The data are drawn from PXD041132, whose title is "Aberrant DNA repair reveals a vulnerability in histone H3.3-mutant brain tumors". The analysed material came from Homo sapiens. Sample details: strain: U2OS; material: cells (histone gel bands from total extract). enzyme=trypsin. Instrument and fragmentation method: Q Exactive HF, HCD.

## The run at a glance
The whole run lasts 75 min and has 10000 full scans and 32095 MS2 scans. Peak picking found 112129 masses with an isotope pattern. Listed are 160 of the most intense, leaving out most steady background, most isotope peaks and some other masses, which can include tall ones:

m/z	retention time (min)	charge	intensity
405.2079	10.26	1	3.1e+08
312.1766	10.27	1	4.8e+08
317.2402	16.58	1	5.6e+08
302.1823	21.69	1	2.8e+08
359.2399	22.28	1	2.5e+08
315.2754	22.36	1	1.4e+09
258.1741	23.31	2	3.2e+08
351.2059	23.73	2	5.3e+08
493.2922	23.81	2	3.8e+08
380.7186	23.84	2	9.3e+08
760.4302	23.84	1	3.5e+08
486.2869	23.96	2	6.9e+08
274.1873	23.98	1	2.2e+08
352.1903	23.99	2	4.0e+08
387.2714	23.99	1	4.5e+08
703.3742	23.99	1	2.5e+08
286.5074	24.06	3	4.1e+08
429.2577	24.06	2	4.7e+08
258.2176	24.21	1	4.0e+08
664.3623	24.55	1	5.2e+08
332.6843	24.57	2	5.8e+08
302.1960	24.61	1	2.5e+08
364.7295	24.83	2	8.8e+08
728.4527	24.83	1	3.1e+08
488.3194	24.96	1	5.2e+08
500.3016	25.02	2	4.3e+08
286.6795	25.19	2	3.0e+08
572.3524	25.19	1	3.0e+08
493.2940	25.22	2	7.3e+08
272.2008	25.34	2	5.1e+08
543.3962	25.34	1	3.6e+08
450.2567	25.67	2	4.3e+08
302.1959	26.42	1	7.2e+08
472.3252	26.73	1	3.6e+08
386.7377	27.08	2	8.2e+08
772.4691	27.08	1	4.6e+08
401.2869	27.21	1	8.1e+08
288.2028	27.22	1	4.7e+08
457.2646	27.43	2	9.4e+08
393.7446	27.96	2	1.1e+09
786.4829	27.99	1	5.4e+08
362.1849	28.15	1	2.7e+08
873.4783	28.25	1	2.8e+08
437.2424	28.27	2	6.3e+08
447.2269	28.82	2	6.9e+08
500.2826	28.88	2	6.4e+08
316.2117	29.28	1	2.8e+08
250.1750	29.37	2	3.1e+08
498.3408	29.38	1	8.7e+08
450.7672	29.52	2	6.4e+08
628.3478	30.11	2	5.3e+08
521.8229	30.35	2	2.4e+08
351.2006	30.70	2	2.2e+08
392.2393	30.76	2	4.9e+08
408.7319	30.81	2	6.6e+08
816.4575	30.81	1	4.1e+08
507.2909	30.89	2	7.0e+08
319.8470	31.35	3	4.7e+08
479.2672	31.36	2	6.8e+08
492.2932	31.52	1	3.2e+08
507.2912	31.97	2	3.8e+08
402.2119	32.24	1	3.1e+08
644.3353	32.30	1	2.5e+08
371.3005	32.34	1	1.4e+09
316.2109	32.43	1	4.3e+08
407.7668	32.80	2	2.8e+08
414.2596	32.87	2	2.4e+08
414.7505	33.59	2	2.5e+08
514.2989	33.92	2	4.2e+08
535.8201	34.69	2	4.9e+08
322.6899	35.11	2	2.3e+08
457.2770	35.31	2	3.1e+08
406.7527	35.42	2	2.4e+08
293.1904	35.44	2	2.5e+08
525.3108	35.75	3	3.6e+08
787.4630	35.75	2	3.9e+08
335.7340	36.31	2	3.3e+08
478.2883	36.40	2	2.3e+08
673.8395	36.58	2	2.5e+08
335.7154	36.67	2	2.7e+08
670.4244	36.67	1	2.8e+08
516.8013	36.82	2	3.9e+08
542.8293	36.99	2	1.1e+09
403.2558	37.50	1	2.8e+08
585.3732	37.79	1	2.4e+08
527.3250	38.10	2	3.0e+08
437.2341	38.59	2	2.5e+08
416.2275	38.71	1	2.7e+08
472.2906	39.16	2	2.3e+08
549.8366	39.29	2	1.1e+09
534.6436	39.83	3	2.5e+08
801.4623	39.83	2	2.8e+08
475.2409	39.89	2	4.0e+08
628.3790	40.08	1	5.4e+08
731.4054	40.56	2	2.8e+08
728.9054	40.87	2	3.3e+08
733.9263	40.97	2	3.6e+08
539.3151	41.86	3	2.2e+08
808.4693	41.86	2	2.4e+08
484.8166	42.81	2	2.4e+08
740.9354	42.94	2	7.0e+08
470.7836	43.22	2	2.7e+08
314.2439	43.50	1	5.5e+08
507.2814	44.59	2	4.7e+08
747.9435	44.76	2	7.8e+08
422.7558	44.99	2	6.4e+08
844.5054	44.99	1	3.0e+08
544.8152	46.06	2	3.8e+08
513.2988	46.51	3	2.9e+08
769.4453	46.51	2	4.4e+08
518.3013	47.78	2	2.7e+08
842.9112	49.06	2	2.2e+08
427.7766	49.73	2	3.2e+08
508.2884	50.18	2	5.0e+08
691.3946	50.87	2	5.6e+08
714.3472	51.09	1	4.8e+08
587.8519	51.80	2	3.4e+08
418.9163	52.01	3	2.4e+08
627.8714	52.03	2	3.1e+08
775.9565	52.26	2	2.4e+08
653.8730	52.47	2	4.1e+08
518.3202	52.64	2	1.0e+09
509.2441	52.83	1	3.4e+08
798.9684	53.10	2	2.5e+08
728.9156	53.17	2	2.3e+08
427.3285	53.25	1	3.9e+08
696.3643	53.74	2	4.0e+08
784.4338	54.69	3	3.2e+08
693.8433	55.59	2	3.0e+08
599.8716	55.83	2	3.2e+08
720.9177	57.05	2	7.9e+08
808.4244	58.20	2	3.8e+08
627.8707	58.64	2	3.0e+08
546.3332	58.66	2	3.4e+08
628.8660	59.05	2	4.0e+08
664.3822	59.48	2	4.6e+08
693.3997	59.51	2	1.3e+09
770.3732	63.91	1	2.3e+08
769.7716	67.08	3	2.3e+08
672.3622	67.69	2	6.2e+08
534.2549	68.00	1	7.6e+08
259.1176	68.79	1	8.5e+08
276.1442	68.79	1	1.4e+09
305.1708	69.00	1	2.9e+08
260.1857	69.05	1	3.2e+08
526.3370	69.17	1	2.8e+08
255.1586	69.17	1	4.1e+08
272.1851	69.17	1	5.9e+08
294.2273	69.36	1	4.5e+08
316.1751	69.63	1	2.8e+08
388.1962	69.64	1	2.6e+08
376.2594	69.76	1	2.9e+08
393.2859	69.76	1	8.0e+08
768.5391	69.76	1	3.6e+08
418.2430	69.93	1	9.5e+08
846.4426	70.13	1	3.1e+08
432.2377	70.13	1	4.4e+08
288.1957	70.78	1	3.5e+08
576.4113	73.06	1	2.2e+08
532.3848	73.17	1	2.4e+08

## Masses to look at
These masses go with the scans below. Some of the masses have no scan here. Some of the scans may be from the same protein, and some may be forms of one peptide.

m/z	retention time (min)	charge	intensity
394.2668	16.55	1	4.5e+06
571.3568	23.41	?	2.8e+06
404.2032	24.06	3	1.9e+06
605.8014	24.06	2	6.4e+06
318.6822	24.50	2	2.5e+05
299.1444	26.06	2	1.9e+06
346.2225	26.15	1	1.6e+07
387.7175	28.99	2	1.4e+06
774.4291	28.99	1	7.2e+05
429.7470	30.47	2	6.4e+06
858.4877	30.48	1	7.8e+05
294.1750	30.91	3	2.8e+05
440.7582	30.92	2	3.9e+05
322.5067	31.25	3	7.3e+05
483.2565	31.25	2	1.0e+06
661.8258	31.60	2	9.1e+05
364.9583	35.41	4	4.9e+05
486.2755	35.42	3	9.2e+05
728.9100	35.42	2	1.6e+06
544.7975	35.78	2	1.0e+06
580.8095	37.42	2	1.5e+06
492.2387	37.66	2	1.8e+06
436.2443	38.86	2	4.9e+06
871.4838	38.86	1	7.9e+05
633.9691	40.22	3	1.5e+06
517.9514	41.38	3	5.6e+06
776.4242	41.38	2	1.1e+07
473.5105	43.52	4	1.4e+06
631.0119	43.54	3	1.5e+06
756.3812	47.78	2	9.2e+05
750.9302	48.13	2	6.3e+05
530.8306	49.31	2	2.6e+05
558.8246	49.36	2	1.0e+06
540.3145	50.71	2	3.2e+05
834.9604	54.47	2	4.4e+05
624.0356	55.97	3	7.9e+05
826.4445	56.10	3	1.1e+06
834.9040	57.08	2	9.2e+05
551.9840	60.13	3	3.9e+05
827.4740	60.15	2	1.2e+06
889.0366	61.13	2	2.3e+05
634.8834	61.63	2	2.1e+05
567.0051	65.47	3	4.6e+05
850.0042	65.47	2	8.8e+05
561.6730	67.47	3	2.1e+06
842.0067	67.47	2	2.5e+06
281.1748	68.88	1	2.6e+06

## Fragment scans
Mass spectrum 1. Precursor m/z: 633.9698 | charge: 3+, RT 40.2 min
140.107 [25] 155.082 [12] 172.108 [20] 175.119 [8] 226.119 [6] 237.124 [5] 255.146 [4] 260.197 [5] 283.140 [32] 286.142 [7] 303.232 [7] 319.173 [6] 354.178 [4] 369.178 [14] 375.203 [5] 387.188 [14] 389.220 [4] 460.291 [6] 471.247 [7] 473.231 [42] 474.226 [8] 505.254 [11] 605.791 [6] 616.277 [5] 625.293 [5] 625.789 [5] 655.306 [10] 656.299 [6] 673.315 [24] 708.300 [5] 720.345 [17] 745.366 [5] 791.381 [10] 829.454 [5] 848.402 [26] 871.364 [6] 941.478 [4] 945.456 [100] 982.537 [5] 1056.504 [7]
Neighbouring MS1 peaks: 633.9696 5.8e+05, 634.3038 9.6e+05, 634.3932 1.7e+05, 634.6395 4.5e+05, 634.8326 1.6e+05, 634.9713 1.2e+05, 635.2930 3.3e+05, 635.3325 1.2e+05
Fragment matches: y9 = 945.456, y9++ = 473.231, internal-PGQ = 283.140, y8 = 848.402, b6 = 673.315, y6 = 720.345, b3-H2O = 369.178, b3 = 387.188, internal-PG = 155.082, y4 = 505.254, y7 = 791.381, b6-H2O = 655.306, y1 = 175.119, y3 = 319.173, internal-QP = 226.119, b13-NH3++ = 625.789, b13-H2O++ = 625.293, internal-QAPG = 354.178
Leading candidate: DSK[+56.0262]SQAPGQPGASQWGSR [highly likely]
Protein: DAZ-associated protein 1 (DAZAP1, Q96EP5)

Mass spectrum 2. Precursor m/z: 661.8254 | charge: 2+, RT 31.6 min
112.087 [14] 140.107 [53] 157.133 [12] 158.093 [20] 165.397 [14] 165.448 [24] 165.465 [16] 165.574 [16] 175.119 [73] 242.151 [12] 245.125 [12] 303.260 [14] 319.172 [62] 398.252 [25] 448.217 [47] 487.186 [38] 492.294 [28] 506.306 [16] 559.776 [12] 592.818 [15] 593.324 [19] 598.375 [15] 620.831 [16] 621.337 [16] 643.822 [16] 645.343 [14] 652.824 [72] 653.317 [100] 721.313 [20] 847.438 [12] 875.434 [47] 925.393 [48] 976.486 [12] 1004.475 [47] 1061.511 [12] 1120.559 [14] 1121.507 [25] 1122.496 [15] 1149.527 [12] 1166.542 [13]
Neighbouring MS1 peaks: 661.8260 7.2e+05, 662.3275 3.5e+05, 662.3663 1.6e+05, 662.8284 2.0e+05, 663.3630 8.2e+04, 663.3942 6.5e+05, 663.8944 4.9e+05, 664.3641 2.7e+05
Fragment matches: p-NH3++ = 653.317, y1 = 175.119, p-H2O++ = 652.824, y3 = 319.172, y9 = 925.393, y4 = 448.217, b8 = 875.434, b9 = 1004.475, y11-NH3 = 1121.507, b3 = 398.252, y7 = 721.313, y1-NH3 = 158.093, imm R-NH3 = 112.087, a1 = 157.133, b2 = 242.151, b10 = 1061.511, a9 = 976.486, y2-NH3 = 245.125, a8 = 847.438
Leading candidate: K[+56.0262]GRGFGSEEGSR [more likely than not] / [+56.0262]-KGRGFGSEEGSR [less likely]
The site of the modification is ambiguous.
Protein: RNA-binding protein 8A (RBM8A, Q9Y5S9)

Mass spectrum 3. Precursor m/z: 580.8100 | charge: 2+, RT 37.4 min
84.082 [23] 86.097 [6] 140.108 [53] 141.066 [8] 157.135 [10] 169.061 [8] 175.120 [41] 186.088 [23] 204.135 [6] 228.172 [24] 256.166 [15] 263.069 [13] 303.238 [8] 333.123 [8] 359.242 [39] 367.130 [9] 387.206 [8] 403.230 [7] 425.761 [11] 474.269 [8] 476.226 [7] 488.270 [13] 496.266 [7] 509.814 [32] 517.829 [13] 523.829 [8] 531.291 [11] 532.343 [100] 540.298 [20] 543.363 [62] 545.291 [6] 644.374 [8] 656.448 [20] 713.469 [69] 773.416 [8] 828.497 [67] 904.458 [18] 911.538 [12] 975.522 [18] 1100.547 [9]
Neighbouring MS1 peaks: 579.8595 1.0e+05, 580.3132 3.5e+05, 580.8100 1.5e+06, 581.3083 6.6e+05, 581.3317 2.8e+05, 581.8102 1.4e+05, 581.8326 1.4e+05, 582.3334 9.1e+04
Fragment matches: y5 = 713.469, y6 = 828.497, y3 = 543.363, y1 = 175.120, y2 = 359.242, b2 = 186.088, y4 = 656.448, y7++ = 488.270, internal-M[+15.9949]D = 263.069, y7-CH4SO = 911.538, b2-NH3 = 169.061, b3 = 333.123, imm L/I = 86.097, y8++ = 545.291
Leading candidate: ANM[+15.9949]DGLK[+56.0262]K[+56.0262]R [highly likely]
Protein: Signal recognition particle 14 kDa protein (SRP14, P37108)

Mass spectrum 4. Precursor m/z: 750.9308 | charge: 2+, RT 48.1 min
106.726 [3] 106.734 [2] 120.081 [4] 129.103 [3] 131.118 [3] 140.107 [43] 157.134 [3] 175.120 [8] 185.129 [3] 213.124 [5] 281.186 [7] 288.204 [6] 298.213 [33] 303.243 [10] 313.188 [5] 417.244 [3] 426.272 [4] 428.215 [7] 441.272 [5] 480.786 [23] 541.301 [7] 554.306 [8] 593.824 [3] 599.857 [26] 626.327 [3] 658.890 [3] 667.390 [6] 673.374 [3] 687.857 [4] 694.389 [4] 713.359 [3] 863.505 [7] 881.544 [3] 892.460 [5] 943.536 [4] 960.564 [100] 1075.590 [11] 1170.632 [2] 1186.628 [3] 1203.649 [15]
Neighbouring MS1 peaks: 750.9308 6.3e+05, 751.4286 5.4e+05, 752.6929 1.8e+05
Fragment matches: y8 = 960.564, b2 = 298.213, y8++ = 480.786, y10 = 1203.649, y9 = 1075.590, y4 = 554.306, y1 = 175.120, b2-NH3 = 281.186, y7 = 863.505, internal-K[+56.0262]QD = 428.215, b4 = 541.301, y5 = 667.390, y2 = 288.204, internal-K[+56.0262]Q = 313.188, y11++ = 694.389, b3 = 426.272, y8-NH3 = 943.536, y10-NH3 = 1186.628, y3 = 417.244
Leading candidate: LK[+56.0262]QDPPVIHELR [highly likely]
Protein: DnaJ homolog subfamily B member 4 (DNAJB4, Q9UDY4)

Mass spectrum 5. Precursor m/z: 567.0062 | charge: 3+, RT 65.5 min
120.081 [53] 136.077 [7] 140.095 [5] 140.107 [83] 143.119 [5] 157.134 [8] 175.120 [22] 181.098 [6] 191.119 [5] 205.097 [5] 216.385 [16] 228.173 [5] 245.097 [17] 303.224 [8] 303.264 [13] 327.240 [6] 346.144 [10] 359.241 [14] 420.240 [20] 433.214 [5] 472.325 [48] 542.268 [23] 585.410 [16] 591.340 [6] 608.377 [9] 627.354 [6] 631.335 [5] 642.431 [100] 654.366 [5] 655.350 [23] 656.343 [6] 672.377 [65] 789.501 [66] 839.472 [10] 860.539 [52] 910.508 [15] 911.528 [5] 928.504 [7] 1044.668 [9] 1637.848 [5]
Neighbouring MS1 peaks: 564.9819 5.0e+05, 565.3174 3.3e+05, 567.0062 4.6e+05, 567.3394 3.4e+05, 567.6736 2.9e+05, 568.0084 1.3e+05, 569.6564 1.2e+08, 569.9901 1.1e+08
Fragment matches: y5 = 642.431, y6 = 789.501, imm F = 120.081, y7 = 860.539, y3 = 472.325, b6 = 655.350, b5 = 542.268, y1 = 175.120, b7++ = 420.240, b2 = 245.097, y4 = 585.410, b8 = 910.508, y2 = 359.241, b3 = 346.144, b7 = 839.472, y8 = 1044.668, b2-CH4SO = 181.098, a6 = 627.354, internal-FG = 205.097
Leading candidate: M[+15.9949]PTPVIK[+56.0262]AFGILK[+56.0262]R [highly likely]
Protein: Fumarate hydratase, mitochondrial (FH, P07954)

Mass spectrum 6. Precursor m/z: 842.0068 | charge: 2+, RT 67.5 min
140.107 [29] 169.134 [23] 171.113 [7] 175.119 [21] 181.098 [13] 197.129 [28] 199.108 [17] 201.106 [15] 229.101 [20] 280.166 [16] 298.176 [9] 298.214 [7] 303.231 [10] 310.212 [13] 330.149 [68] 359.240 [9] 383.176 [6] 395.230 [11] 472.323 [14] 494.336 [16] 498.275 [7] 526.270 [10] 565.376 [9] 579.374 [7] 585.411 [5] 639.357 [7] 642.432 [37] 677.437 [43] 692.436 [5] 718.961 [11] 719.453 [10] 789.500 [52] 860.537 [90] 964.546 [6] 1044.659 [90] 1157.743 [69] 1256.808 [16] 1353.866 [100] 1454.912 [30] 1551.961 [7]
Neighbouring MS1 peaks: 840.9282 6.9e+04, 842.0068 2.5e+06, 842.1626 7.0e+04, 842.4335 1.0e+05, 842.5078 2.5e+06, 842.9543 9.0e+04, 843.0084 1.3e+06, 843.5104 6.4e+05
Relative to scan 5, this peptide measures about 16.00 Da lighter. Shared peaks include that scan's y1, y2, y3, y4, y5, y6, y7 and y8. Shifted by that mass: scan 5's b2 to 229.101, b3 to 330.149, b5 to 526.270, b6 to 639.357.
Fragment matches: y11 = 1353.866, y8 = 1044.659, y7 = 860.537, y9 = 1157.743, b3 = 330.149, y6 = 789.500, y11++ = 677.437, y5 = 642.432, y12 = 1454.912, internal-PV = 197.129, internal-PV-CO = 169.134, y1 = 175.119, b2 = 229.101, internal-PT = 199.108, internal-TPV-H2O = 280.166, y10 = 1256.808, internal-PVIK[+56.0262] = 494.336, a2 = 201.106, y3 = 472.323, internal-PVI = 310.212, internal-PT-H2O = 181.098, internal-PTPV = 395.230, y12-H2O++ = 718.961, y12-NH3++ = 719.453, b5 = 526.270, internal-TPV = 298.176, internal-PVIK[+56.0262]A = 565.376, y2 = 359.240, y9++ = 579.374, y13 = 1551.961, internal-IK[+56.0262] = 298.214, b6 = 639.357, internal-GI = 171.113, a5 = 498.275, y4 = 585.411, internal-PTPVIK[+56.0262] = 692.436
Leading candidate: MPTPVIK[+56.0262]AFGILK[+56.0262]R [highly likely]
Protein: Fumarate hydratase, mitochondrial (FH, P07954)

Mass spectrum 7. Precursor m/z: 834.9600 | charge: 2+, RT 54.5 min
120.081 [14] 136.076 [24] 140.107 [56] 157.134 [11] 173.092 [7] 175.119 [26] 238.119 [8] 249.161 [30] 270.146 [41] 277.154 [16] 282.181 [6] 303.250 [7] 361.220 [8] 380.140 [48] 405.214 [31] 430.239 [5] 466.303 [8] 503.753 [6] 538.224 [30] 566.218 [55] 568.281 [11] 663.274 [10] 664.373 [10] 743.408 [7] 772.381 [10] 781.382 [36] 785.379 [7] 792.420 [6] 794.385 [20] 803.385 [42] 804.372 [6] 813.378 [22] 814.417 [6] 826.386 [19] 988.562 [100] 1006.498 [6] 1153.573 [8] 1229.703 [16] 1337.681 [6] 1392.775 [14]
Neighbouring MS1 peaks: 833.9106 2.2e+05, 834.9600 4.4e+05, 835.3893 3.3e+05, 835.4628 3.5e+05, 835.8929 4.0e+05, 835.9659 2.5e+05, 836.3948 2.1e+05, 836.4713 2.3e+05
Fragment matches: y9 = 988.562, internal-YGK[+56.0262] = 405.214, a2 = 249.161, y1 = 175.119, imm Y = 136.076, b2 = 277.154, y11 = 1229.703, y12 = 1392.775, y6 = 664.373, b7-H2O++ = 430.239
Leading candidate: YIYGK[+56.0262]PVQGVAYVR [about even]
Protein: Complement C4-A (C4A, P0C0L4) (or a close relative), if the peptide is right

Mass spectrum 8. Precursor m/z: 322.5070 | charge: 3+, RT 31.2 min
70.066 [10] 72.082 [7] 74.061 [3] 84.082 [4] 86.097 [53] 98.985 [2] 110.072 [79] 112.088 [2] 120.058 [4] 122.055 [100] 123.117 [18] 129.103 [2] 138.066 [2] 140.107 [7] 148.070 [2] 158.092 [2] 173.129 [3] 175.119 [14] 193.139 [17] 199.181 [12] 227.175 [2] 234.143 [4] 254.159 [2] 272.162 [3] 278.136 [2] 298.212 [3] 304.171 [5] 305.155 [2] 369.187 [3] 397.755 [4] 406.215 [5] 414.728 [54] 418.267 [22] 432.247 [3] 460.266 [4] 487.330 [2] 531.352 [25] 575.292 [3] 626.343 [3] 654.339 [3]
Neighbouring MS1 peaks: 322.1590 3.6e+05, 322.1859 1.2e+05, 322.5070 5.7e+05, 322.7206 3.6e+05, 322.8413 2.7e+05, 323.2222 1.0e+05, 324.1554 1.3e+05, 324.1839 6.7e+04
Fragment matches: imm H = 110.072, y6++ = 414.728, y1 = 175.119, imm P = 70.066, imm V = 72.082, y6-NH3++ = 406.215, y3 = 460.266, internal-PRD = 369.187, internal-PRDWV = 654.339, y4 = 575.292, y1-NH3 = 158.092, imm R-NH3 = 112.088
Leading candidate: HPRDWVR [highly likely]
Protein: Oxygen-dependent coproporphyrinogen-III oxidase, mitochondrial (CPOX, P36551)

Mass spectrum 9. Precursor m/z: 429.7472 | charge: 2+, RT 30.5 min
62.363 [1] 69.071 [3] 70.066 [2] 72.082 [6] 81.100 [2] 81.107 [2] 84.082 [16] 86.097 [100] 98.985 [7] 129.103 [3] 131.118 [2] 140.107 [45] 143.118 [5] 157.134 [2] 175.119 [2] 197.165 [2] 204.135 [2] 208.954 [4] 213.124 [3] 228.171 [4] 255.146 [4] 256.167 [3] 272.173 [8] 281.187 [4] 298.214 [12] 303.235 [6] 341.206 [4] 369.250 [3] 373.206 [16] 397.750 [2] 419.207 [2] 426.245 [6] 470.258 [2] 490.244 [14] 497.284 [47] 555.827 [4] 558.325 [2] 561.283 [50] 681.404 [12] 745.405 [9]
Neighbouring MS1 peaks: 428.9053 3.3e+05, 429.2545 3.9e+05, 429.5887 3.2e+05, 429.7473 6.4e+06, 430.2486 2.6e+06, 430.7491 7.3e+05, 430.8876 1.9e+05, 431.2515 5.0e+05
Fragment matches: imm L/I = 86.097, y5 = 561.283, y5-CH4SO = 497.284, y6++ = 373.206, y4 = 490.244, b2 = 298.214, y6-CH4SO = 681.404, y6 = 745.405, y2 = 272.173, y4-CH4SO = 426.245, y6-CH4SO++ = 341.206, y2-NH3 = 255.146, b2-NH3 = 281.187, internal-K[+56.0262]A-CO = 228.171, b3 = 369.250, internal-K[+56.0262]A = 256.167, y1 = 175.119, imm P = 70.066, y3 = 419.207, p-CH4SO++ = 397.750
Leading candidate: IK[+56.0262]AAM[+15.9949]PR [highly likely]
Protein: Fumarate hydratase, mitochondrial (FH, P07954)

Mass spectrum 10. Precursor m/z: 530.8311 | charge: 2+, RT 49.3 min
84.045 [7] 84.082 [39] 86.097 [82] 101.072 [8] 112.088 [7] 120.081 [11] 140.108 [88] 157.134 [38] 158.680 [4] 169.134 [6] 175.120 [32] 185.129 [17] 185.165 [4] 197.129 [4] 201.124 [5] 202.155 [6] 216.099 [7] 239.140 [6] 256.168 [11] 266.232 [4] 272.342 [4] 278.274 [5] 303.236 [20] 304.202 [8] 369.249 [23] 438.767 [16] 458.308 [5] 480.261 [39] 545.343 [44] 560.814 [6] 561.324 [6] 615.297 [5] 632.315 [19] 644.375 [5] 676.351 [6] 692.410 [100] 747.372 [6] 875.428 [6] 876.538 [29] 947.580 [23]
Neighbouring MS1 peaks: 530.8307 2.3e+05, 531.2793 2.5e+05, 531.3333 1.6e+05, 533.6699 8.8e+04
Fragment matches: y5 = 692.410, imm L/I = 86.097, y4 = 545.343, a2 = 157.134, y1 = 175.120, y6 = 876.538, b3 = 369.249, y7 = 947.580, b2 = 185.129, y6++ = 438.767, internal-AK[+56.0262] = 256.168, imm F = 120.081, imm R-NH3 = 112.088, y3 = 458.308
Leading candidate: IAK[+56.0262]FSK[+56.0262]VR [highly likely]
Protein: DNA (cytosine-5)-methyltransferase 3A (DNMT3A, Q9Y6K1)

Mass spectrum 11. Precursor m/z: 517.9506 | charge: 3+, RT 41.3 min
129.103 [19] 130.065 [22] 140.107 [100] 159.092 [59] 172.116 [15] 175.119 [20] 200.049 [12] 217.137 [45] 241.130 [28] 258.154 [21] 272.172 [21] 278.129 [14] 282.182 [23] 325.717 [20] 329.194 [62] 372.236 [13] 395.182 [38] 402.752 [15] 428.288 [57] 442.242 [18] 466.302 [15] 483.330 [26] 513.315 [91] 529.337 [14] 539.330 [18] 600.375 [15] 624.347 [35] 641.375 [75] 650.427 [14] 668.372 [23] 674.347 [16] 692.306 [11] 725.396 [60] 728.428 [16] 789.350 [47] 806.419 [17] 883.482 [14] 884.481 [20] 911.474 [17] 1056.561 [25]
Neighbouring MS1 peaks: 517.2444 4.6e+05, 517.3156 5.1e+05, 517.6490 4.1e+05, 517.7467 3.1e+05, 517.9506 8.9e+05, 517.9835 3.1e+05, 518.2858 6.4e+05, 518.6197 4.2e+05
Fragment matches: y4 = 513.315, y5 = 641.375, y3 = 329.194, b6 = 725.396, imm W = 159.092, y5-NH3 = 624.347, b2-NH3 = 241.130, b5 = 668.372, internal-PK[+56.0262] = 282.182, b2 = 258.154, y2 = 272.172, y7 = 884.481, y1 = 175.119, b4 = 539.330, b7 = 911.474, a7 = 883.482
Leading candidate: TRPK[+56.0262]EGWQK[+56.0262]GPR [highly likely]
Protein: DAZ-associated protein 1 (DAZAP1, Q96EP5)

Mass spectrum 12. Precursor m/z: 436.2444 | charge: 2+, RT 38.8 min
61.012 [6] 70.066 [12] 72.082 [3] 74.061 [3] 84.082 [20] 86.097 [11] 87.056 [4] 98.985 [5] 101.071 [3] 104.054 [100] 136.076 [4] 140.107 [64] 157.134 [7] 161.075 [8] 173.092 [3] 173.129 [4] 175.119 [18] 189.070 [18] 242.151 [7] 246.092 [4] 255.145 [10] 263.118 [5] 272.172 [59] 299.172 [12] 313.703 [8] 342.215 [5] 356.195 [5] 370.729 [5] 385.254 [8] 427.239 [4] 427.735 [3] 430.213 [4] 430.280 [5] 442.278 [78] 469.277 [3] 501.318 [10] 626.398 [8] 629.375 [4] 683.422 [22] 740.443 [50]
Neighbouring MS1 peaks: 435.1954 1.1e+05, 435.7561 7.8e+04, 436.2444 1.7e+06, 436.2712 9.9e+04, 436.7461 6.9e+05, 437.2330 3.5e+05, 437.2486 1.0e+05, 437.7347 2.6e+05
Fragment matches: imm M = 104.054, y4 = 442.278, y2 = 272.172, y7 = 740.443, y6 = 683.422, y1 = 175.119, b2 = 189.070, internal-GGK[+56.0262] = 299.172, imm P = 70.066, imm L/I = 86.097, y2-NH3 = 255.145, y5++ = 313.703, a2 = 161.075, y3 = 385.254, y5 = 626.398, internal-GK[+56.0262] = 242.151, y6++ = 342.215, internal-GGK[+56.0262]G = 356.195, y7++ = 370.729, b4 = 430.213, p-H2O++ = 427.239, b3 = 246.092, p-NH3++ = 427.735
Leading candidate: MGGK[+56.0262]GIPR [highly likely]
Protein: DnaJ homolog subfamily A member 3, mitochondrial (DNAJA3, Q96EY1)

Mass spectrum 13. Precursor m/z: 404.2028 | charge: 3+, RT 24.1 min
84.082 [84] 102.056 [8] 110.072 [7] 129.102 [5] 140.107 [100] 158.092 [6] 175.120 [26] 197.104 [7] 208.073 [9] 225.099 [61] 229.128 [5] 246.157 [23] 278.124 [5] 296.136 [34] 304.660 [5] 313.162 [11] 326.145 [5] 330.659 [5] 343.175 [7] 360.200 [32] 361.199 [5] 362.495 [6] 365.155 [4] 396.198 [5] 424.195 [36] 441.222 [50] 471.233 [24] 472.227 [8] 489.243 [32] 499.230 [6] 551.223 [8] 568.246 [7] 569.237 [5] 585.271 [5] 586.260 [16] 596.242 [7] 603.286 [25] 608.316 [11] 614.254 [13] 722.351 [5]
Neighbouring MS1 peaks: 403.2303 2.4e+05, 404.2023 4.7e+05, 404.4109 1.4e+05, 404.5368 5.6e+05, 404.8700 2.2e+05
Fragment matches: b2 = 225.099, b4 = 424.195, b3 = 296.136, y3 = 360.200, y4 = 489.243, y1 = 175.120, y5 = 603.286, y4-H2O = 471.233, y2 = 246.157, y5-NH3 = 586.260, b5 = 608.316, imm E = 102.056, imm H = 110.072, y3-NH3 = 343.175, a2 = 197.104, y1-NH3 = 158.092, y2-NH3 = 229.128, a4 = 396.198, y5-H2O = 585.271, b5++ = 304.660, b3-H2O = 278.124
Leading candidate: SHAQK[+56.0262]NENAR [highly likely]
Protein: Myosin-9 (MYH9, P35579)

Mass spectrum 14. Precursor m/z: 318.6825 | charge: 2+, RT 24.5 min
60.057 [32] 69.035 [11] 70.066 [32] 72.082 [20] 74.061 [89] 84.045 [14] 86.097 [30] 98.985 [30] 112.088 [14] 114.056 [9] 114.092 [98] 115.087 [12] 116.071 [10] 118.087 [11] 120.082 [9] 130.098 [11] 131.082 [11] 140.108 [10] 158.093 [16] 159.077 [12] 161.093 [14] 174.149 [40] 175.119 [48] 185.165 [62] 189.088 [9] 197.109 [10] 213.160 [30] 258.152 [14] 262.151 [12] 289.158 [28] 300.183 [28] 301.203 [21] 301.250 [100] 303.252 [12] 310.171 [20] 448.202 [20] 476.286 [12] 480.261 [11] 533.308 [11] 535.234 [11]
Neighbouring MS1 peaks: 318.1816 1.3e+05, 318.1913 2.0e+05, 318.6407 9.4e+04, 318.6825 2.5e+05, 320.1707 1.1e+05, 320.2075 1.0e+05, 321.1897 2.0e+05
Fragment matches: -
Leading candidate: unassigned

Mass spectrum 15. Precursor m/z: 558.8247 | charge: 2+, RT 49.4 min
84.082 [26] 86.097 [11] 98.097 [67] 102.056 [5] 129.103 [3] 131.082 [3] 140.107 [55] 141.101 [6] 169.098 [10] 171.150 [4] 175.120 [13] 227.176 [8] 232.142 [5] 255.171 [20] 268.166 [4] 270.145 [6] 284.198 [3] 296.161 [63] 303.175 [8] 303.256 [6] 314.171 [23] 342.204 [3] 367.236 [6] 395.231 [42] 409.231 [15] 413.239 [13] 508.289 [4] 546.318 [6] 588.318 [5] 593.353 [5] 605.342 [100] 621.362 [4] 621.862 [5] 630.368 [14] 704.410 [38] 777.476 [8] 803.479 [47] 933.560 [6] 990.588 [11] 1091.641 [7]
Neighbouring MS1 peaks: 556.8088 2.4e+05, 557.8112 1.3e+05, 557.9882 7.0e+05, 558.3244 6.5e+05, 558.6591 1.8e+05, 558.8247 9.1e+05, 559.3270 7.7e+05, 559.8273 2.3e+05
Fragment matches: y5 = 605.342, b2-H2O = 296.161, y7 = 803.479, b3-H2O = 395.231, y6 = 704.410, b2 = 314.171, b3 = 413.239, y1 = 175.120, imm L/I = 86.097, y5++ = 303.175, y5-NH3 = 588.318, y2 = 232.142, a1 = 102.056, y4 = 508.289, internal-K[+56.0262]V = 284.198
Leading candidate: EK[+56.0262]VVPLYGR [highly likely]
Protein: E3 ubiquitin-protein ligase RNF5 (RNF5, Q99942)

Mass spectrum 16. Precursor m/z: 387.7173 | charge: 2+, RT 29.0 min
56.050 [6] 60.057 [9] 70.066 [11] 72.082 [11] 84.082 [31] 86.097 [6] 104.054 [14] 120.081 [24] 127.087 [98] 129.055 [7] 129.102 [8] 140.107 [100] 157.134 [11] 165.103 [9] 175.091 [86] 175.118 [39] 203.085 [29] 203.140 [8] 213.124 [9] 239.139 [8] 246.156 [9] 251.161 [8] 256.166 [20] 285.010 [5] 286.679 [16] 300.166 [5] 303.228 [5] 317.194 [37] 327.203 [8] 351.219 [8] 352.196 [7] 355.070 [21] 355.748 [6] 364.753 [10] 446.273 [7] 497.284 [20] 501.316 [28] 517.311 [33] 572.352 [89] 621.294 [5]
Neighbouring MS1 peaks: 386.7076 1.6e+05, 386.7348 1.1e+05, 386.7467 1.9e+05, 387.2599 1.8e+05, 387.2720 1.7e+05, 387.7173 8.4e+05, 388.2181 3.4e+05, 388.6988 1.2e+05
Fragment matches: y5 = 572.352, a2 = 175.091, y1 = 175.118, y3 = 317.194, b2 = 203.085, y4 = 501.316, internal-AK[+56.0262] = 256.166, y5++ = 286.679, imm M = 104.054, y2 = 246.156, y4++ = 251.161, internal-AK[+56.0262]A = 327.203, y6++ = 352.196, y3-NH3 = 300.166
Leading candidate: AMAK[+56.0262]AAR [highly likely]
Protein: Fructose-2,6-bisphosphatase TIGAR (TIGAR, Q9NQ88)

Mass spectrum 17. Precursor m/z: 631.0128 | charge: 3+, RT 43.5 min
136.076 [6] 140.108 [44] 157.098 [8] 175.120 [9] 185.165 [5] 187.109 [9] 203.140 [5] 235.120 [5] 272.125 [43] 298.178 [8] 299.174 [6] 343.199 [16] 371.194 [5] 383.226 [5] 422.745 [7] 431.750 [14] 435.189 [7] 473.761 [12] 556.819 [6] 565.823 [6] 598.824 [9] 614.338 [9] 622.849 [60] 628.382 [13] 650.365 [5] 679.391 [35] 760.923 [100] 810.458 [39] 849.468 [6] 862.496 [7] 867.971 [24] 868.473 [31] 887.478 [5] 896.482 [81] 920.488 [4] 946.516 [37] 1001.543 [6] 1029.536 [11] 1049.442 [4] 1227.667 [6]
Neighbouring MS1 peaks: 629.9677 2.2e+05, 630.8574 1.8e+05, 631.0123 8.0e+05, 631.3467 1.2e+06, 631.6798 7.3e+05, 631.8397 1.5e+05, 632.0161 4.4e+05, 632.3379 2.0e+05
Fragment matches: y12++ = 760.923, y15++ = 896.482, y10++ = 622.849, b3 = 272.125, y13++ = 810.458, y11++ = 679.391, y14++ 13C = 868.473, y14++ = 867.971, a4 = 343.199, y7++ = 431.750, y5 = 628.382, b9 = 1029.536, y10-NH3++ = 614.338, y1 = 175.120, b2 = 157.098, y7 = 862.496, y7-H2O++ = 422.745, internal-GDVY = 435.189, imm Y = 136.076, a9 = 1001.543, y10-NH3 = 1227.667, y6++ = 383.226, b4 = 371.194, internal-PH = 235.120, y15-H2O++ = 887.478
Leading candidate: VGDVYIPREPHTK[+56.0262]APR [highly likely]
Protein: Serine/arginine-rich splicing factor 8 (SRSF8, Q9BRL6)

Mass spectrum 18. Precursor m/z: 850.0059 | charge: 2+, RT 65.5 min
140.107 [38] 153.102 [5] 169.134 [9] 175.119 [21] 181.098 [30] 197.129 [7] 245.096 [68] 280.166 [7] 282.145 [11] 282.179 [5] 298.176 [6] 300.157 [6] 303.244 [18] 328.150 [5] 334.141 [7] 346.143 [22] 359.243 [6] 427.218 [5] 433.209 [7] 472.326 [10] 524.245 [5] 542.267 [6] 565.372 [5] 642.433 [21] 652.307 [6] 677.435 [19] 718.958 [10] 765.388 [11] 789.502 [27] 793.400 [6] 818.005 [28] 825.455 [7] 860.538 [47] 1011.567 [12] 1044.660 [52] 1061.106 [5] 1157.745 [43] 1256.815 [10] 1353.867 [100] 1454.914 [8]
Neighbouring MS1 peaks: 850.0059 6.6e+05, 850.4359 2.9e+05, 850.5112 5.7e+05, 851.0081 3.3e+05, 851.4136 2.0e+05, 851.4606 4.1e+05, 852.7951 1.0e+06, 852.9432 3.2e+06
Same neutral mass as scan 5, in a different charge state and at about the same time. Recurring here: that scan's b5, y1, y2, y3, y5, y6, y7 and y8.
Fragment matches: y11 = 1353.867, b2 = 245.096, y8 = 1044.660, y7 = 860.538, y9 = 1157.745, b2-CH4SO = 181.098, p-CH4SO++ = 818.005, y6 = 789.502, b3 = 346.143, y5 = 642.433, y1 = 175.119, y11++ = 677.435, b3-CH4SO = 282.145, y3 = 472.326, y10 = 1256.815, y12-H2O++ = 718.958, internal-PV-CO = 169.134, y12 = 1454.914, internal-PV = 197.129, internal-TPV-H2O = 280.166, b5 = 542.267, internal-TPV = 298.176, y2 = 359.243, internal-PVIK[+56.0262]A = 565.372
Leading candidate: M[+15.9949]PTPVIK[+56.0262]AFGILK[+56.0262]R [highly likely]
Protein: Fumarate hydratase, mitochondrial (FH, P07954)

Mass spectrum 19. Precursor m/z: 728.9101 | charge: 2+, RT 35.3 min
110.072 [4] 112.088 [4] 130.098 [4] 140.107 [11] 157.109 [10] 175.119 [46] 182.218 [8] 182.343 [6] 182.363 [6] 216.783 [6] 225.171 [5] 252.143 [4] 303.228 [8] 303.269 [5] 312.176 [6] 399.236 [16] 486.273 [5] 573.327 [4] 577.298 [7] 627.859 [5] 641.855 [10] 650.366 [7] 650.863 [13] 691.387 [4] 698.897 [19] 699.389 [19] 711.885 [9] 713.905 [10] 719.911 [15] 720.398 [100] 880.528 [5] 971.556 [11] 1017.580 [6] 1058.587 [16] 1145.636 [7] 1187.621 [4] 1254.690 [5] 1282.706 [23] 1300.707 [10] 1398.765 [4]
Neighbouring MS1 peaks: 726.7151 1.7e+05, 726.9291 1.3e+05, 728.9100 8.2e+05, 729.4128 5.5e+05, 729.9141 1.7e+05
Fragment matches: p-NH3++ = 720.398, y1 = 175.119, b10 = 1282.706, b3 = 399.236, y8 = 1058.587, p-H2O++ = 719.911, y10++ = 650.863, y7 = 971.556, b10++ = 641.855, y1-H2O = 157.109, y10 = 1300.707, b9 = 1145.636, y4 = 577.298, b8 = 1017.580, y2 = 312.176, b7 = 880.528, b4 = 486.273, imm H = 110.072, y9 = 1187.621, imm R-NH3 = 112.088, b9++ = 573.327
Leading candidate: RIESPLK[+56.0262]HQHR [highly likely]
Protein: mRNA export factor RAE1 (RAE1, P78406)

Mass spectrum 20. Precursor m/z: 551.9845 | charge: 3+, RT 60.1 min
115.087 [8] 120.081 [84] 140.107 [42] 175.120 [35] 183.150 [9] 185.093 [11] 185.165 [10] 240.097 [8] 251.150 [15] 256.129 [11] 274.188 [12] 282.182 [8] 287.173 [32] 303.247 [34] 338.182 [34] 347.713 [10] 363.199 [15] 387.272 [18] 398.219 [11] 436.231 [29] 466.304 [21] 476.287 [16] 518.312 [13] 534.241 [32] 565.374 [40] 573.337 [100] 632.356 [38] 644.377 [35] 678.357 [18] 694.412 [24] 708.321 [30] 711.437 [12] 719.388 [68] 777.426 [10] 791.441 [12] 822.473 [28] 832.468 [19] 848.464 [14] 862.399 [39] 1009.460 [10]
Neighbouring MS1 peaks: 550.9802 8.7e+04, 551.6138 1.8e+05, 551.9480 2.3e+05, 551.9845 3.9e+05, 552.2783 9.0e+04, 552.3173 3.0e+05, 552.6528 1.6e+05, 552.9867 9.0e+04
Fragment matches: y6 = 719.388, b4 = 565.374, y5 = 632.356, y1 = 175.120, b6 = 822.473, b5 = 694.412, b3 = 466.304, y7 = 832.468, y3 = 387.272, y4-NH3++ = 251.150, y4 = 518.312, y2 = 274.188, b5++ = 347.713, b2 = 282.182
Leading candidate: K[+56.0262]PK[+56.0262]VEQLSNMIVR [about even] / [+56.0262]-KPK[+56.0262]VEQLSNMIVR [less likely]
The site of the modification is ambiguous.
Protein: Transforming growth factor beta-1 proprotein (TGFB1, P01137)

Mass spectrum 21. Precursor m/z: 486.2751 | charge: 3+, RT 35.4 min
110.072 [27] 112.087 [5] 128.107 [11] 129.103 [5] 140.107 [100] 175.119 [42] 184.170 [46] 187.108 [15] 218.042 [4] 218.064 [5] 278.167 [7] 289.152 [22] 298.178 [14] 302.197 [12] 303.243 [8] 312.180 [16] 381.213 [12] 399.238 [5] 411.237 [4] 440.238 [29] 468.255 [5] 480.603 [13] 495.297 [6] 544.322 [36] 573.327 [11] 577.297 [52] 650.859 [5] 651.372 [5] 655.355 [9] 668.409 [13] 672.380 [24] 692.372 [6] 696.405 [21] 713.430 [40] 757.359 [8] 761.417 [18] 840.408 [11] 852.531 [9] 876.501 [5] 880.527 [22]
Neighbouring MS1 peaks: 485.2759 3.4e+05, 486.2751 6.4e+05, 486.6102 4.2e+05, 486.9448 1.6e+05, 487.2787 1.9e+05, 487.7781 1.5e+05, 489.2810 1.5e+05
The same neutral mass as scan 19, in a different charge state and at about the same time. Shared peaks include that scan's b3, b7, b9++, y1, y2, y4 and y10++.
Fragment matches: y4 = 577.297, y1 = 175.119, y3 = 440.238, imm H = 110.072, b7 = 880.527, y4++ = 289.152, b6 = 696.405, y5 = 761.417, y2 = 312.180, internal-SPL = 298.178, p-NH3+++ = 480.603, a6 = 668.409, y5++ = 381.213, b9++ = 573.327, a7 = 852.531, b4-H2O = 468.255, y10++ = 650.859, b3 = 399.238, imm R-NH3 = 112.087
Leading candidate: RIESPLK[+56.0262]HQHR [highly likely]
Protein: mRNA export factor RAE1 (RAE1, P78406)

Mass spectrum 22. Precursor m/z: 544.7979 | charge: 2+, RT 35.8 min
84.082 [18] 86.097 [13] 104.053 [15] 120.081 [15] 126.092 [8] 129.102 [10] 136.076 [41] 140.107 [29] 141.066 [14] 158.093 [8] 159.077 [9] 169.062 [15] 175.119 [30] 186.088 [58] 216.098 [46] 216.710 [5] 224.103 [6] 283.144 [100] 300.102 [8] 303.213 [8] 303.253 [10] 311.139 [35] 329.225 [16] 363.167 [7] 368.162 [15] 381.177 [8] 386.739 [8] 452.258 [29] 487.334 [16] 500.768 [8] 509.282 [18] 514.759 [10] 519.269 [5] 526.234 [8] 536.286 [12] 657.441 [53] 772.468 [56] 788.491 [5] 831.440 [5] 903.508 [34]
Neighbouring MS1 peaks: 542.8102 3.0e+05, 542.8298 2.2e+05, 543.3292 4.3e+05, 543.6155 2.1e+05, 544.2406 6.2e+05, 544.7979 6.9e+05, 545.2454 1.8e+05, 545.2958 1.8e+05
Relative to scan 3, the neutral mass is about 72.02 Da lighter. Shared peaks include scan 3's b2 and y1. Shifted by that mass, divided by the ion's charge: scan 3's y7++ to 452.258, y8++ to 509.282.
Fragment matches: b2 = 186.088, y6 = 772.468, y5 = 657.441, y7 = 903.508, y1 = 175.119, y7++ = 452.258, y8++ = 509.282, imm K-NH3 = 84.082, y5++ = 329.225, y3 = 487.334, b2-NH3 = 169.062, imm M = 104.053, imm L/I = 86.097, p-NH3++ = 536.286, y8-NH3++ = 500.768, a2 = 158.093, y6++ = 386.739, y2 = 303.213, b3-NH3 = 300.102
Leading candidate: ANMDGLK[+56.0262]KR [highly likely] / ANMDGLKK[+56.0262]R [less likely]
The site of the modification is ambiguous.
Protein: Signal recognition particle 14 kDa protein (SRP14, P37108)

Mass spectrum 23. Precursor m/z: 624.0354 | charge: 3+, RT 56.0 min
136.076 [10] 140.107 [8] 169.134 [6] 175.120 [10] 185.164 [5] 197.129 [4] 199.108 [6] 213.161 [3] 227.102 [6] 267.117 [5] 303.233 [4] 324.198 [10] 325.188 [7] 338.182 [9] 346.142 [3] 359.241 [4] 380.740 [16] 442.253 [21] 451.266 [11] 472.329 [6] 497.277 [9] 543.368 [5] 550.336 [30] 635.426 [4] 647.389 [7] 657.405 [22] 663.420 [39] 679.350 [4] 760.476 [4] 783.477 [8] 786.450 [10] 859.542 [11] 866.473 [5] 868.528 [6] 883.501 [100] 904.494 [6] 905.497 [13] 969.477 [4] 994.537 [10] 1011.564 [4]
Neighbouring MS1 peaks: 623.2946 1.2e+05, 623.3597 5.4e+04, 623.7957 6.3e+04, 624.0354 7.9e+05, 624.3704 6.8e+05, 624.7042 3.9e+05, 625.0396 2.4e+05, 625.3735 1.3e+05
Fragment matches: y7 = 883.501, b6 = 663.420, b5 = 550.336, y5 = 657.405, y7++ = 442.253, b7++ = 380.740, b4 = 451.266, b8 = 859.542, y8-NH3 = 994.537, y6 = 786.450, y1 = 175.120, y8-H2O++ = 497.277, b3 = 338.182, internal-PVQ = 325.188, y3 = 472.329, internal-PE = 227.102, internal-PE-CO = 199.108, internal-PV-CO = 169.134, y4 = 543.368, internal-LV-CO = 185.164, y7-NH3 = 866.473, b7 = 760.476, y8 = 1011.564, y2 = 359.241, internal-PV = 197.129, a6 = 635.426, internal-LV = 213.161
Leading candidate: ISHLVLPVQPENALK[+56.0262]R [highly likely]
Protein: Torsin-1A-interacting protein 1 (TOR1AIP1, Q5JTV8)

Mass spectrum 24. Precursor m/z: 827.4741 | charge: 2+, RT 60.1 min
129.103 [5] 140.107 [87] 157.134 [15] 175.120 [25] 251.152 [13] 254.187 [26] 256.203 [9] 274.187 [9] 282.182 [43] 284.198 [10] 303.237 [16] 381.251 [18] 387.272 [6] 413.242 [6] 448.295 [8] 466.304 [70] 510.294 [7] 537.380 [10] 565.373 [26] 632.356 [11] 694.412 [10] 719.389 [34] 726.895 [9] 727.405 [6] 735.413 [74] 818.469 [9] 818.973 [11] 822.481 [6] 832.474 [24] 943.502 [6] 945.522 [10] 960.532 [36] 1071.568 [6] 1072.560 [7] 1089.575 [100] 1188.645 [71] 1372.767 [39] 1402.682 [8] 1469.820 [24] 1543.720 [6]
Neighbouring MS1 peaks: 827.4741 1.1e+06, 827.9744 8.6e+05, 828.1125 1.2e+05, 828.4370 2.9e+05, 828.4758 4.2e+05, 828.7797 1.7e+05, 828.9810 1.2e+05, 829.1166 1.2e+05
Fragment matches: y9 = 1089.575, y12++ = 735.413, y10 = 1188.645, b3 = 466.304, b2 = 282.182, y11 = 1372.767, y8 = 960.532, y6 = 719.389, b4 = 565.373, a2 = 254.187, y1 = 175.120, y7 = 832.474, y12 = 1469.820, internal-PK[+56.0262]V = 381.251, a1 = 157.134, p-H2O++ 13C = 818.973, y5 = 632.356, internal-K[+56.0262]V = 284.198, a4 = 537.380, b5 = 694.412, p-H2O++ = 818.469, internal-K[+56.0262]V-CO = 256.203, y2 = 274.187, y12-NH3++ = 726.895, b3-H2O = 448.295, internal-PK[+56.0262]VE = 510.294, y9-H2O = 1071.568, y3 = 387.272, internal-K[+56.0262]VE = 413.242, b6 = 822.481, y8-NH3 = 943.502
Leading candidate: K[+56.0262]PK[+56.0262]VEQLSNMIVR [highly likely]
Protein: Transforming growth factor beta-1 proprotein (TGFB1, P01137)

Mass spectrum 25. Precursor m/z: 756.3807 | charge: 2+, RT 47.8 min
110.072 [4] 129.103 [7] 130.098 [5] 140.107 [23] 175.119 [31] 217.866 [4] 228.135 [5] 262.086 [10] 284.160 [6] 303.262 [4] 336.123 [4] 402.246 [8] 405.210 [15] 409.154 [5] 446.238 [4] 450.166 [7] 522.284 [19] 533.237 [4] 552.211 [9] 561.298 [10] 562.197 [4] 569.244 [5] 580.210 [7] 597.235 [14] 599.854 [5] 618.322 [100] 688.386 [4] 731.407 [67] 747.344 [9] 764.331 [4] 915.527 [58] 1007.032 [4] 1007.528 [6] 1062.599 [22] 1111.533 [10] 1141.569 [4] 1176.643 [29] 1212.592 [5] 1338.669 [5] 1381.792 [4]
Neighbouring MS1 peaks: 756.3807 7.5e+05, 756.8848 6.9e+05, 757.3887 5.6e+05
Fragment matches: y6 = 618.322, y7 = 731.407, y8 = 915.527, y1 = 175.119, y10 = 1176.643, y9 = 1062.599, y3 = 405.210, b5 = 597.235, internal-M[+15.9949]N = 262.086, y5 = 561.298, b4 = 450.166, b5-NH3 = 580.210, internal-M[+15.9949]NF = 409.154, internal-IGG = 228.135, a5 = 569.244, internal-NFK[+56.0262] = 446.238, b6-NH3 = 764.331, b5-CH4SO = 533.237, b3 = 336.123
Leading candidate: STM[+15.9949]NFK[+56.0262]IGGVTER [highly likely]
Protein: Fumarate hydratase, mitochondrial (FH, P07954)

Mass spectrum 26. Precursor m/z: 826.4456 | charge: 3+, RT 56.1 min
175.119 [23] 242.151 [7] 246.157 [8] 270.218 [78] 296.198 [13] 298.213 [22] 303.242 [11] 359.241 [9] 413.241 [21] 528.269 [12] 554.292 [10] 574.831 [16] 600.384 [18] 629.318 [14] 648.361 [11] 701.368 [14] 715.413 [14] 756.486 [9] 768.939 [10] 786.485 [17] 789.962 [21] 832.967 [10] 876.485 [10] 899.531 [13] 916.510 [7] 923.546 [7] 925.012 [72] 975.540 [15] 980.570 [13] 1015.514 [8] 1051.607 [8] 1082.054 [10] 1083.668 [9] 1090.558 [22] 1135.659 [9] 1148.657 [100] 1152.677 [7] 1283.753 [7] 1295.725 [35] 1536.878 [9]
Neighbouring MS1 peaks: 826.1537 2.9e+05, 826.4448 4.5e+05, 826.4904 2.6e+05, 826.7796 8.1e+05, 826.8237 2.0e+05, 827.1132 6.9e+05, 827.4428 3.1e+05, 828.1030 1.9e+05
Fragment matches: y11 = 1148.657, a2 = 270.218, y18++ = 925.012, y12 = 1295.725, y1 = 175.119, y21++ = 1090.558, b2 = 298.213, b3 = 413.241, y5 = 600.384, y7 = 786.485, y11++ = 574.831, y19++ = 975.540, b5 = 629.318, y9 = 980.570, b4 = 528.269, y12++ = 648.361, y14++ = 768.939, y16++ = 832.967, y21-NH3++ = 1082.054, y17++ = 876.485, internal-PSGAGK[+56.0262] = 554.292, y14 = 1536.878, y3 = 359.241, y2 = 246.157, y10 = 1051.607, y8 = 923.546, internal-GK[+56.0262] = 242.151
Leading candidate: K[+56.0262]LDDTPSGAGK[+56.0262]FPAGHSVIQLAR [highly likely]
Protein: Chromobox protein homolog 8 (CBX8, Q9HC52)

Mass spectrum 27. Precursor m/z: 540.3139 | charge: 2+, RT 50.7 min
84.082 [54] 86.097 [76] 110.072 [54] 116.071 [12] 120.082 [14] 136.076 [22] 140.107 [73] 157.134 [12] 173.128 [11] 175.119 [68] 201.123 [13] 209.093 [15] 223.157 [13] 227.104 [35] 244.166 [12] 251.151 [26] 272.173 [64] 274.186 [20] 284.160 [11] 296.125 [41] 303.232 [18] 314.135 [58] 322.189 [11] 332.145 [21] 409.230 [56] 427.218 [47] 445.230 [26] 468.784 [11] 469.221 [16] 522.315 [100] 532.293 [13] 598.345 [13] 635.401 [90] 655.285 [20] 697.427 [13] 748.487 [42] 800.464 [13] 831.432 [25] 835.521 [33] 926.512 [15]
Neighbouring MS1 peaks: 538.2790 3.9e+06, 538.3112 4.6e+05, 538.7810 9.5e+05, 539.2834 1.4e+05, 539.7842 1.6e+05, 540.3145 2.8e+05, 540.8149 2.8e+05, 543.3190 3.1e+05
Fragment matches: y4 = 522.315, y5 = 635.401, imm L/I = 86.097, y1 = 175.119, y2 = 272.173, b3-H2O = 314.135, y3 = 409.230, imm H = 110.072, b4-H2O = 427.218, y6 = 748.487, b2-H2O = 227.104, y7 = 835.521, internal-LH = 251.151, b4 = 445.230, b3 = 332.145, internal-SL = 201.123, internal-LH-CO = 223.157, a1 = 116.071, y8++ = 468.784, internal-SL-CO = 173.128
Leading candidate: [+42.0106]-TTSLLLHPR [almost certain]
Protein: Homeobox protein Hox-C13 (HOXC13, P31276)

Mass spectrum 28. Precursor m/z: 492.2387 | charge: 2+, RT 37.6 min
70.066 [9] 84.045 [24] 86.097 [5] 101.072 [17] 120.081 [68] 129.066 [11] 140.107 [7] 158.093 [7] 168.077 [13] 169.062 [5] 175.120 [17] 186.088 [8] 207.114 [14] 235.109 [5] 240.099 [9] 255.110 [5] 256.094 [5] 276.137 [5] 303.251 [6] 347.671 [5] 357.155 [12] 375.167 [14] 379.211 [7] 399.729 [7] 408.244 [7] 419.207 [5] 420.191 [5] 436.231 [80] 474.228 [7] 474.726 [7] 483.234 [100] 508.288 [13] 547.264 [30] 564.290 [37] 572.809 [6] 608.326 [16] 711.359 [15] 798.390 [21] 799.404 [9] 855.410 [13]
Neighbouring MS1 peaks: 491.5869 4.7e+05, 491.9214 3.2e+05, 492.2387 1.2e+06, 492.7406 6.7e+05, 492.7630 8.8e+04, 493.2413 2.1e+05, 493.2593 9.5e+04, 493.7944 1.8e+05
Fragment matches: p-H2O++ = 483.234, y4 = 436.231, imm F = 120.081, y5 = 564.290, y5-NH3 = 547.264, imm Q-NH3 = 84.045, y7 = 798.390, a1 = 101.072, y1 = 175.120, y6 = 711.359, internal-SF-CO = 207.114, b2-H2O = 168.077, y8 = 855.410, b2 = 186.088, a2 = 158.093, y3 = 379.211, y4-NH3 = 419.207, b2-NH3 = 169.062, b3-H2O = 255.110, y6-NH3++ = 347.671, internal-FQ = 276.137, b4 = 420.191, b3-NH3 = 256.094, internal-SF = 235.109
Leading candidate: QGSFQGGFR [almost certain]
Protein: Complement C4-A (C4A, P0C0L4) (or a close relative)

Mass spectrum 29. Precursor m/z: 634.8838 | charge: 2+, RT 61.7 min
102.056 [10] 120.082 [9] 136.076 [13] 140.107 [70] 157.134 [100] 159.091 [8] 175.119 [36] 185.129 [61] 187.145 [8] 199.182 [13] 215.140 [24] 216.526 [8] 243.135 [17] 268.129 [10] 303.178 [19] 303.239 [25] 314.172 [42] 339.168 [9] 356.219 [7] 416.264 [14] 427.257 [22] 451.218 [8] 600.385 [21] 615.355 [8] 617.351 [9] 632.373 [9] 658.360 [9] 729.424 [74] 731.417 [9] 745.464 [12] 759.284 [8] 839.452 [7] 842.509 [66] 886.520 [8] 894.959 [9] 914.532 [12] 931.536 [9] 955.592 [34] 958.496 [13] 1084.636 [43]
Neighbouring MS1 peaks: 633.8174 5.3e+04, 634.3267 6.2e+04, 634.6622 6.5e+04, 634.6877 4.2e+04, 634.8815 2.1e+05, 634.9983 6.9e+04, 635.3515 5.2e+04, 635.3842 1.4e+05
Fragment matches: a2 = 157.134, y5 = 729.424, y6 = 842.509, b2 = 185.129, y8 = 1084.636, b3 = 314.172, y1 = 175.119, y7 = 955.592, internal-IE-CO = 215.140, b4 = 427.257, y4 = 600.385, y2 = 303.178, internal-IE = 243.135, y3 = 416.264, imm E = 102.056, internal-IEL = 356.219
Leading candidate: AIELLEK[+56.0262]LQR [highly likely]
Protein: Protein lin-7 homolog C (LIN7C, Q9NUP9)

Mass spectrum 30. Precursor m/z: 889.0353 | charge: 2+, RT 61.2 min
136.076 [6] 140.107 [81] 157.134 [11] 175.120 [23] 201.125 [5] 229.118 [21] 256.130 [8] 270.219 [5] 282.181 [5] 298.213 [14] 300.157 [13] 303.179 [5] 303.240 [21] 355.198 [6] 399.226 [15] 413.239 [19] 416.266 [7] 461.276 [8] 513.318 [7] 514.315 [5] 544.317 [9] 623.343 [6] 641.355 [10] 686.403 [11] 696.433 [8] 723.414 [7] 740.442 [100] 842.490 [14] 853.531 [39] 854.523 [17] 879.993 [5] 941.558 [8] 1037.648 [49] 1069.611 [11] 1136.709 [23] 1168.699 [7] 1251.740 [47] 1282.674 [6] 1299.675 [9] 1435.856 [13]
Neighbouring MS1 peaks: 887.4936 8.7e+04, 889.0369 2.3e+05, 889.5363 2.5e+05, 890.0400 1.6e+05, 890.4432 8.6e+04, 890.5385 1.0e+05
Fragment matches: y6 = 740.442, y8 = 1037.648, y10 = 1251.740, y7 = 853.531, y1 = 175.120, y9 = 1136.709, b2 = 229.118, internal-IK[+56.0262]D = 413.239, internal-K[+56.0262]DV = 399.226, internal-IK[+56.0262] = 298.213, y11 = 1435.856, internal-K[+56.0262]D = 300.157, b5 = 641.355, y4 = 544.317, y3 = 416.266, y6-NH3 = 723.414, b5-H2O = 623.343, y2 = 303.179, internal-IK[+56.0262]-CO = 270.219, a2 = 201.125
Leading candidate: VEIK[+56.0262]DVK[+56.0262]LPVQLQR [highly likely]
Protein: Stomatin (STOM, P27105)

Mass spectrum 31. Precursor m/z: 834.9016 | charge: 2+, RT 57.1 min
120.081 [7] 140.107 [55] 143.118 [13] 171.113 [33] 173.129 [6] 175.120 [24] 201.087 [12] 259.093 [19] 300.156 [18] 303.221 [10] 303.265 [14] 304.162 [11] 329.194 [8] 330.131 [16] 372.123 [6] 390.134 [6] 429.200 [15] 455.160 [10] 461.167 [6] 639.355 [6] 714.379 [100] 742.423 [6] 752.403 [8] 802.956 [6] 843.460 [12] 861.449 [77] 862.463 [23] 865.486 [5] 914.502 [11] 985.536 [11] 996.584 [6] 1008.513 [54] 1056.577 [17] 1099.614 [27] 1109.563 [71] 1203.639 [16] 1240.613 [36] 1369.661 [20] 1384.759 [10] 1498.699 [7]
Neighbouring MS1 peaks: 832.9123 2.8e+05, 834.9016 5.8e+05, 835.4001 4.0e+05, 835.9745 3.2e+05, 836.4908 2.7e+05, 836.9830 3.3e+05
Fragment matches: y5 = 714.379, y6 = 861.449, y8 = 1109.563, y7 = 1008.513, y9 = 1240.613, b2 = 171.113, y1 = 175.120, y10 = 1369.661, internal-EE = 259.093, b3 = 300.156, internal-AEE = 330.131, b4 = 429.200, a2 = 143.118, internal-AE = 201.087, y2 = 304.162, imm F = 120.081, y11 = 1498.699, internal-EEM = 390.134, internal-EEM-H2O = 372.123
Leading candidate: VAEEMTFFPK[+56.0262]EER [highly likely]
Protein: Torsin-1A (TOR1A, O14656)

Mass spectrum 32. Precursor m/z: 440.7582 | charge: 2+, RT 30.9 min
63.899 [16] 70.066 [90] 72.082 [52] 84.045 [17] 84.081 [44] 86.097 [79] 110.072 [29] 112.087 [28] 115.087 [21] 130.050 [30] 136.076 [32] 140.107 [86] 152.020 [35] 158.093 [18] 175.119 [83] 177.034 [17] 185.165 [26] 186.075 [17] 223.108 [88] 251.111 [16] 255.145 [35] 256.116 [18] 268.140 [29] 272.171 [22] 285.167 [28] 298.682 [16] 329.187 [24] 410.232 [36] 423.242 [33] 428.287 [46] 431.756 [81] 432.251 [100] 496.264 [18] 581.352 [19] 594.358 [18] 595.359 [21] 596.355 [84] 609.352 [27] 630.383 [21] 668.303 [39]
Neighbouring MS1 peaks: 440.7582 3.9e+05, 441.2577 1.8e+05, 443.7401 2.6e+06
Fragment matches: p-NH3++ = 432.251, imm P = 70.066, y5 = 596.355, y1 = 175.119, p-H2O++ = 431.756, imm L/I = 86.097, y2-NH3 = 255.145, b2-NH3 = 268.140, b2 = 285.167, imm R-NH3 = 112.087, b5 = 609.352, y2 = 272.171, a5 = 581.352, y1-NH3 = 158.093, b4 = 496.264, imm Q-NH3 = 84.045, y5++ = 298.682
Leading candidate: QRPNLPR [highly likely]
Protein: TraB domain-containing protein (TRABD, Q9H4I3)

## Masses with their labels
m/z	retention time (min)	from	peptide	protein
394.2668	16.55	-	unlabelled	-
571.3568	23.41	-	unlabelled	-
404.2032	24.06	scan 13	SHAQK[+56.0262]NENAR	MYH9
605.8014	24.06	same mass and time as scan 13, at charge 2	SHAQK[+56.0262]NENAR	MYH9
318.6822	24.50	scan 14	unlabelled	-
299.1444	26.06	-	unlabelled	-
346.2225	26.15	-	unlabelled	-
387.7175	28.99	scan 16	AMAK[+56.0262]AAR	TIGAR
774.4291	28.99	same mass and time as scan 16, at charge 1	AMAK[+56.0262]AAR	TIGAR
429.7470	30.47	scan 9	IK[+56.0262]AAM[+15.9949]PR	FH
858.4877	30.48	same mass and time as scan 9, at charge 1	IK[+56.0262]AAM[+15.9949]PR	FH
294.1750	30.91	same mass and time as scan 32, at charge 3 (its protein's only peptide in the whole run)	QRPNLPR	TRABD (rests on one peptide)
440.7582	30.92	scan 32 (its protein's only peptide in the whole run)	QRPNLPR	TRABD (rests on one peptide)
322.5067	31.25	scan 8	HPRDWVR	CPOX
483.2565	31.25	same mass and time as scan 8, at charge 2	HPRDWVR	CPOX
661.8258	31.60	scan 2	K[+56.0262]GRGFGSEEGSR (site uncertain)	RBM8A
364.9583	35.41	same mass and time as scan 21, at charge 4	RIESPLK[+56.0262]HQHR	RAE1
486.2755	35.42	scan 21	RIESPLK[+56.0262]HQHR	RAE1
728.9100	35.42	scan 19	RIESPLK[+56.0262]HQHR	RAE1
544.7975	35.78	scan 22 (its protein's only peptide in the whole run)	ANMDGLK[+56.0262]KR (site uncertain)	SRP14 (rests on one peptide)
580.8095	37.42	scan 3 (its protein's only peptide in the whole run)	ANM[+15.9949]DGLK[+56.0262]K[+56.0262]R	SRP14 (rests on one peptide)
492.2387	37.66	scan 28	QGSFQGGFR	C4A (or a close relative)
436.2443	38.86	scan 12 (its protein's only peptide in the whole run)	MGGK[+56.0262]GIPR	DNAJA3 (rests on one peptide)
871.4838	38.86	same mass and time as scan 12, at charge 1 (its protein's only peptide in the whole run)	MGGK[+56.0262]GIPR	DNAJA3 (rests on one peptide)
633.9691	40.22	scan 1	DSK[+56.0262]SQAPGQPGASQWGSR	DAZAP1
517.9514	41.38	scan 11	TRPK[+56.0262]EGWQK[+56.0262]GPR	DAZAP1
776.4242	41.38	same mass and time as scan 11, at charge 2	TRPK[+56.0262]EGWQK[+56.0262]GPR	DAZAP1
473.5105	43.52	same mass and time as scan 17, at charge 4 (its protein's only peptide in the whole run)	VGDVYIPREPHTK[+56.0262]APR	SRSF8 (rests on one peptide)
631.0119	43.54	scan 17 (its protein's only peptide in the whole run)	VGDVYIPREPHTK[+56.0262]APR	SRSF8 (rests on one peptide)
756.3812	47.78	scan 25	STM[+15.9949]NFK[+56.0262]IGGVTER	FH
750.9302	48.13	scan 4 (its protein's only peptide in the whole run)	LK[+56.0262]QDPPVIHELR	DNAJB4 (rests on one peptide)
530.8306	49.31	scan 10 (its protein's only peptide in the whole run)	IAK[+56.0262]FSK[+56.0262]VR	DNMT3A (rests on one peptide)
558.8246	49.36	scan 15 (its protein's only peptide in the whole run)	EK[+56.0262]VVPLYGR	RNF5 (rests on one peptide)
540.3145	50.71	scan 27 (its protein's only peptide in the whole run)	[+42.0106]-TTSLLLHPR	HOXC13 (rests on one peptide)
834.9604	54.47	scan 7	YIYGK[+56.0262]PVQGVAYVR (only a guess)	C4A (or a close relative), if the peptide is right
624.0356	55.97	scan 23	ISHLVLPVQPENALK[+56.0262]R	TOR1AIP1
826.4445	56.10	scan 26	K[+56.0262]LDDTPSGAGK[+56.0262]FPAGHSVIQLAR	CBX8
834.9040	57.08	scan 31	VAEEMTFFPK[+56.0262]EER	TOR1A
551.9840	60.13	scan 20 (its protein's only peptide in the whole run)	K[+56.0262]PK[+56.0262]VEQLSNMIVR (site uncertain)	TGFB1 (rests on one peptide)
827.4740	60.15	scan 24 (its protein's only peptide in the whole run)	K[+56.0262]PK[+56.0262]VEQLSNMIVR	TGFB1 (rests on one peptide)
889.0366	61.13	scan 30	VEIK[+56.0262]DVK[+56.0262]LPVQLQR	STOM
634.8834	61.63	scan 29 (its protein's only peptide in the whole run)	AIELLEK[+56.0262]LQR	LIN7C (rests on one peptide)
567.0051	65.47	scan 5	M[+15.9949]PTPVIK[+56.0262]AFGILK[+56.0262]R	FH
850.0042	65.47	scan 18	M[+15.9949]PTPVIK[+56.0262]AFGILK[+56.0262]R	FH
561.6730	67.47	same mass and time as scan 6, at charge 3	MPTPVIK[+56.0262]AFGILK[+56.0262]R	FH
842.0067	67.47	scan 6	MPTPVIK[+56.0262]AFGILK[+56.0262]R	FH
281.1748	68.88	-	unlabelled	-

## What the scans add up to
- Scans 1 and 11: 2 peptides of DAZ-associated protein 1 (DAZAP1, Q96EP5). These scans cover residues 95-106 and 192-209 of its 407 residues.
- Scans 5, 6, 9, 18 and 25: 3 peptides of Fumarate hydratase, mitochondrial (FH, P07954). These scans cover residues 75-101 and 262-268 of its 510 residues.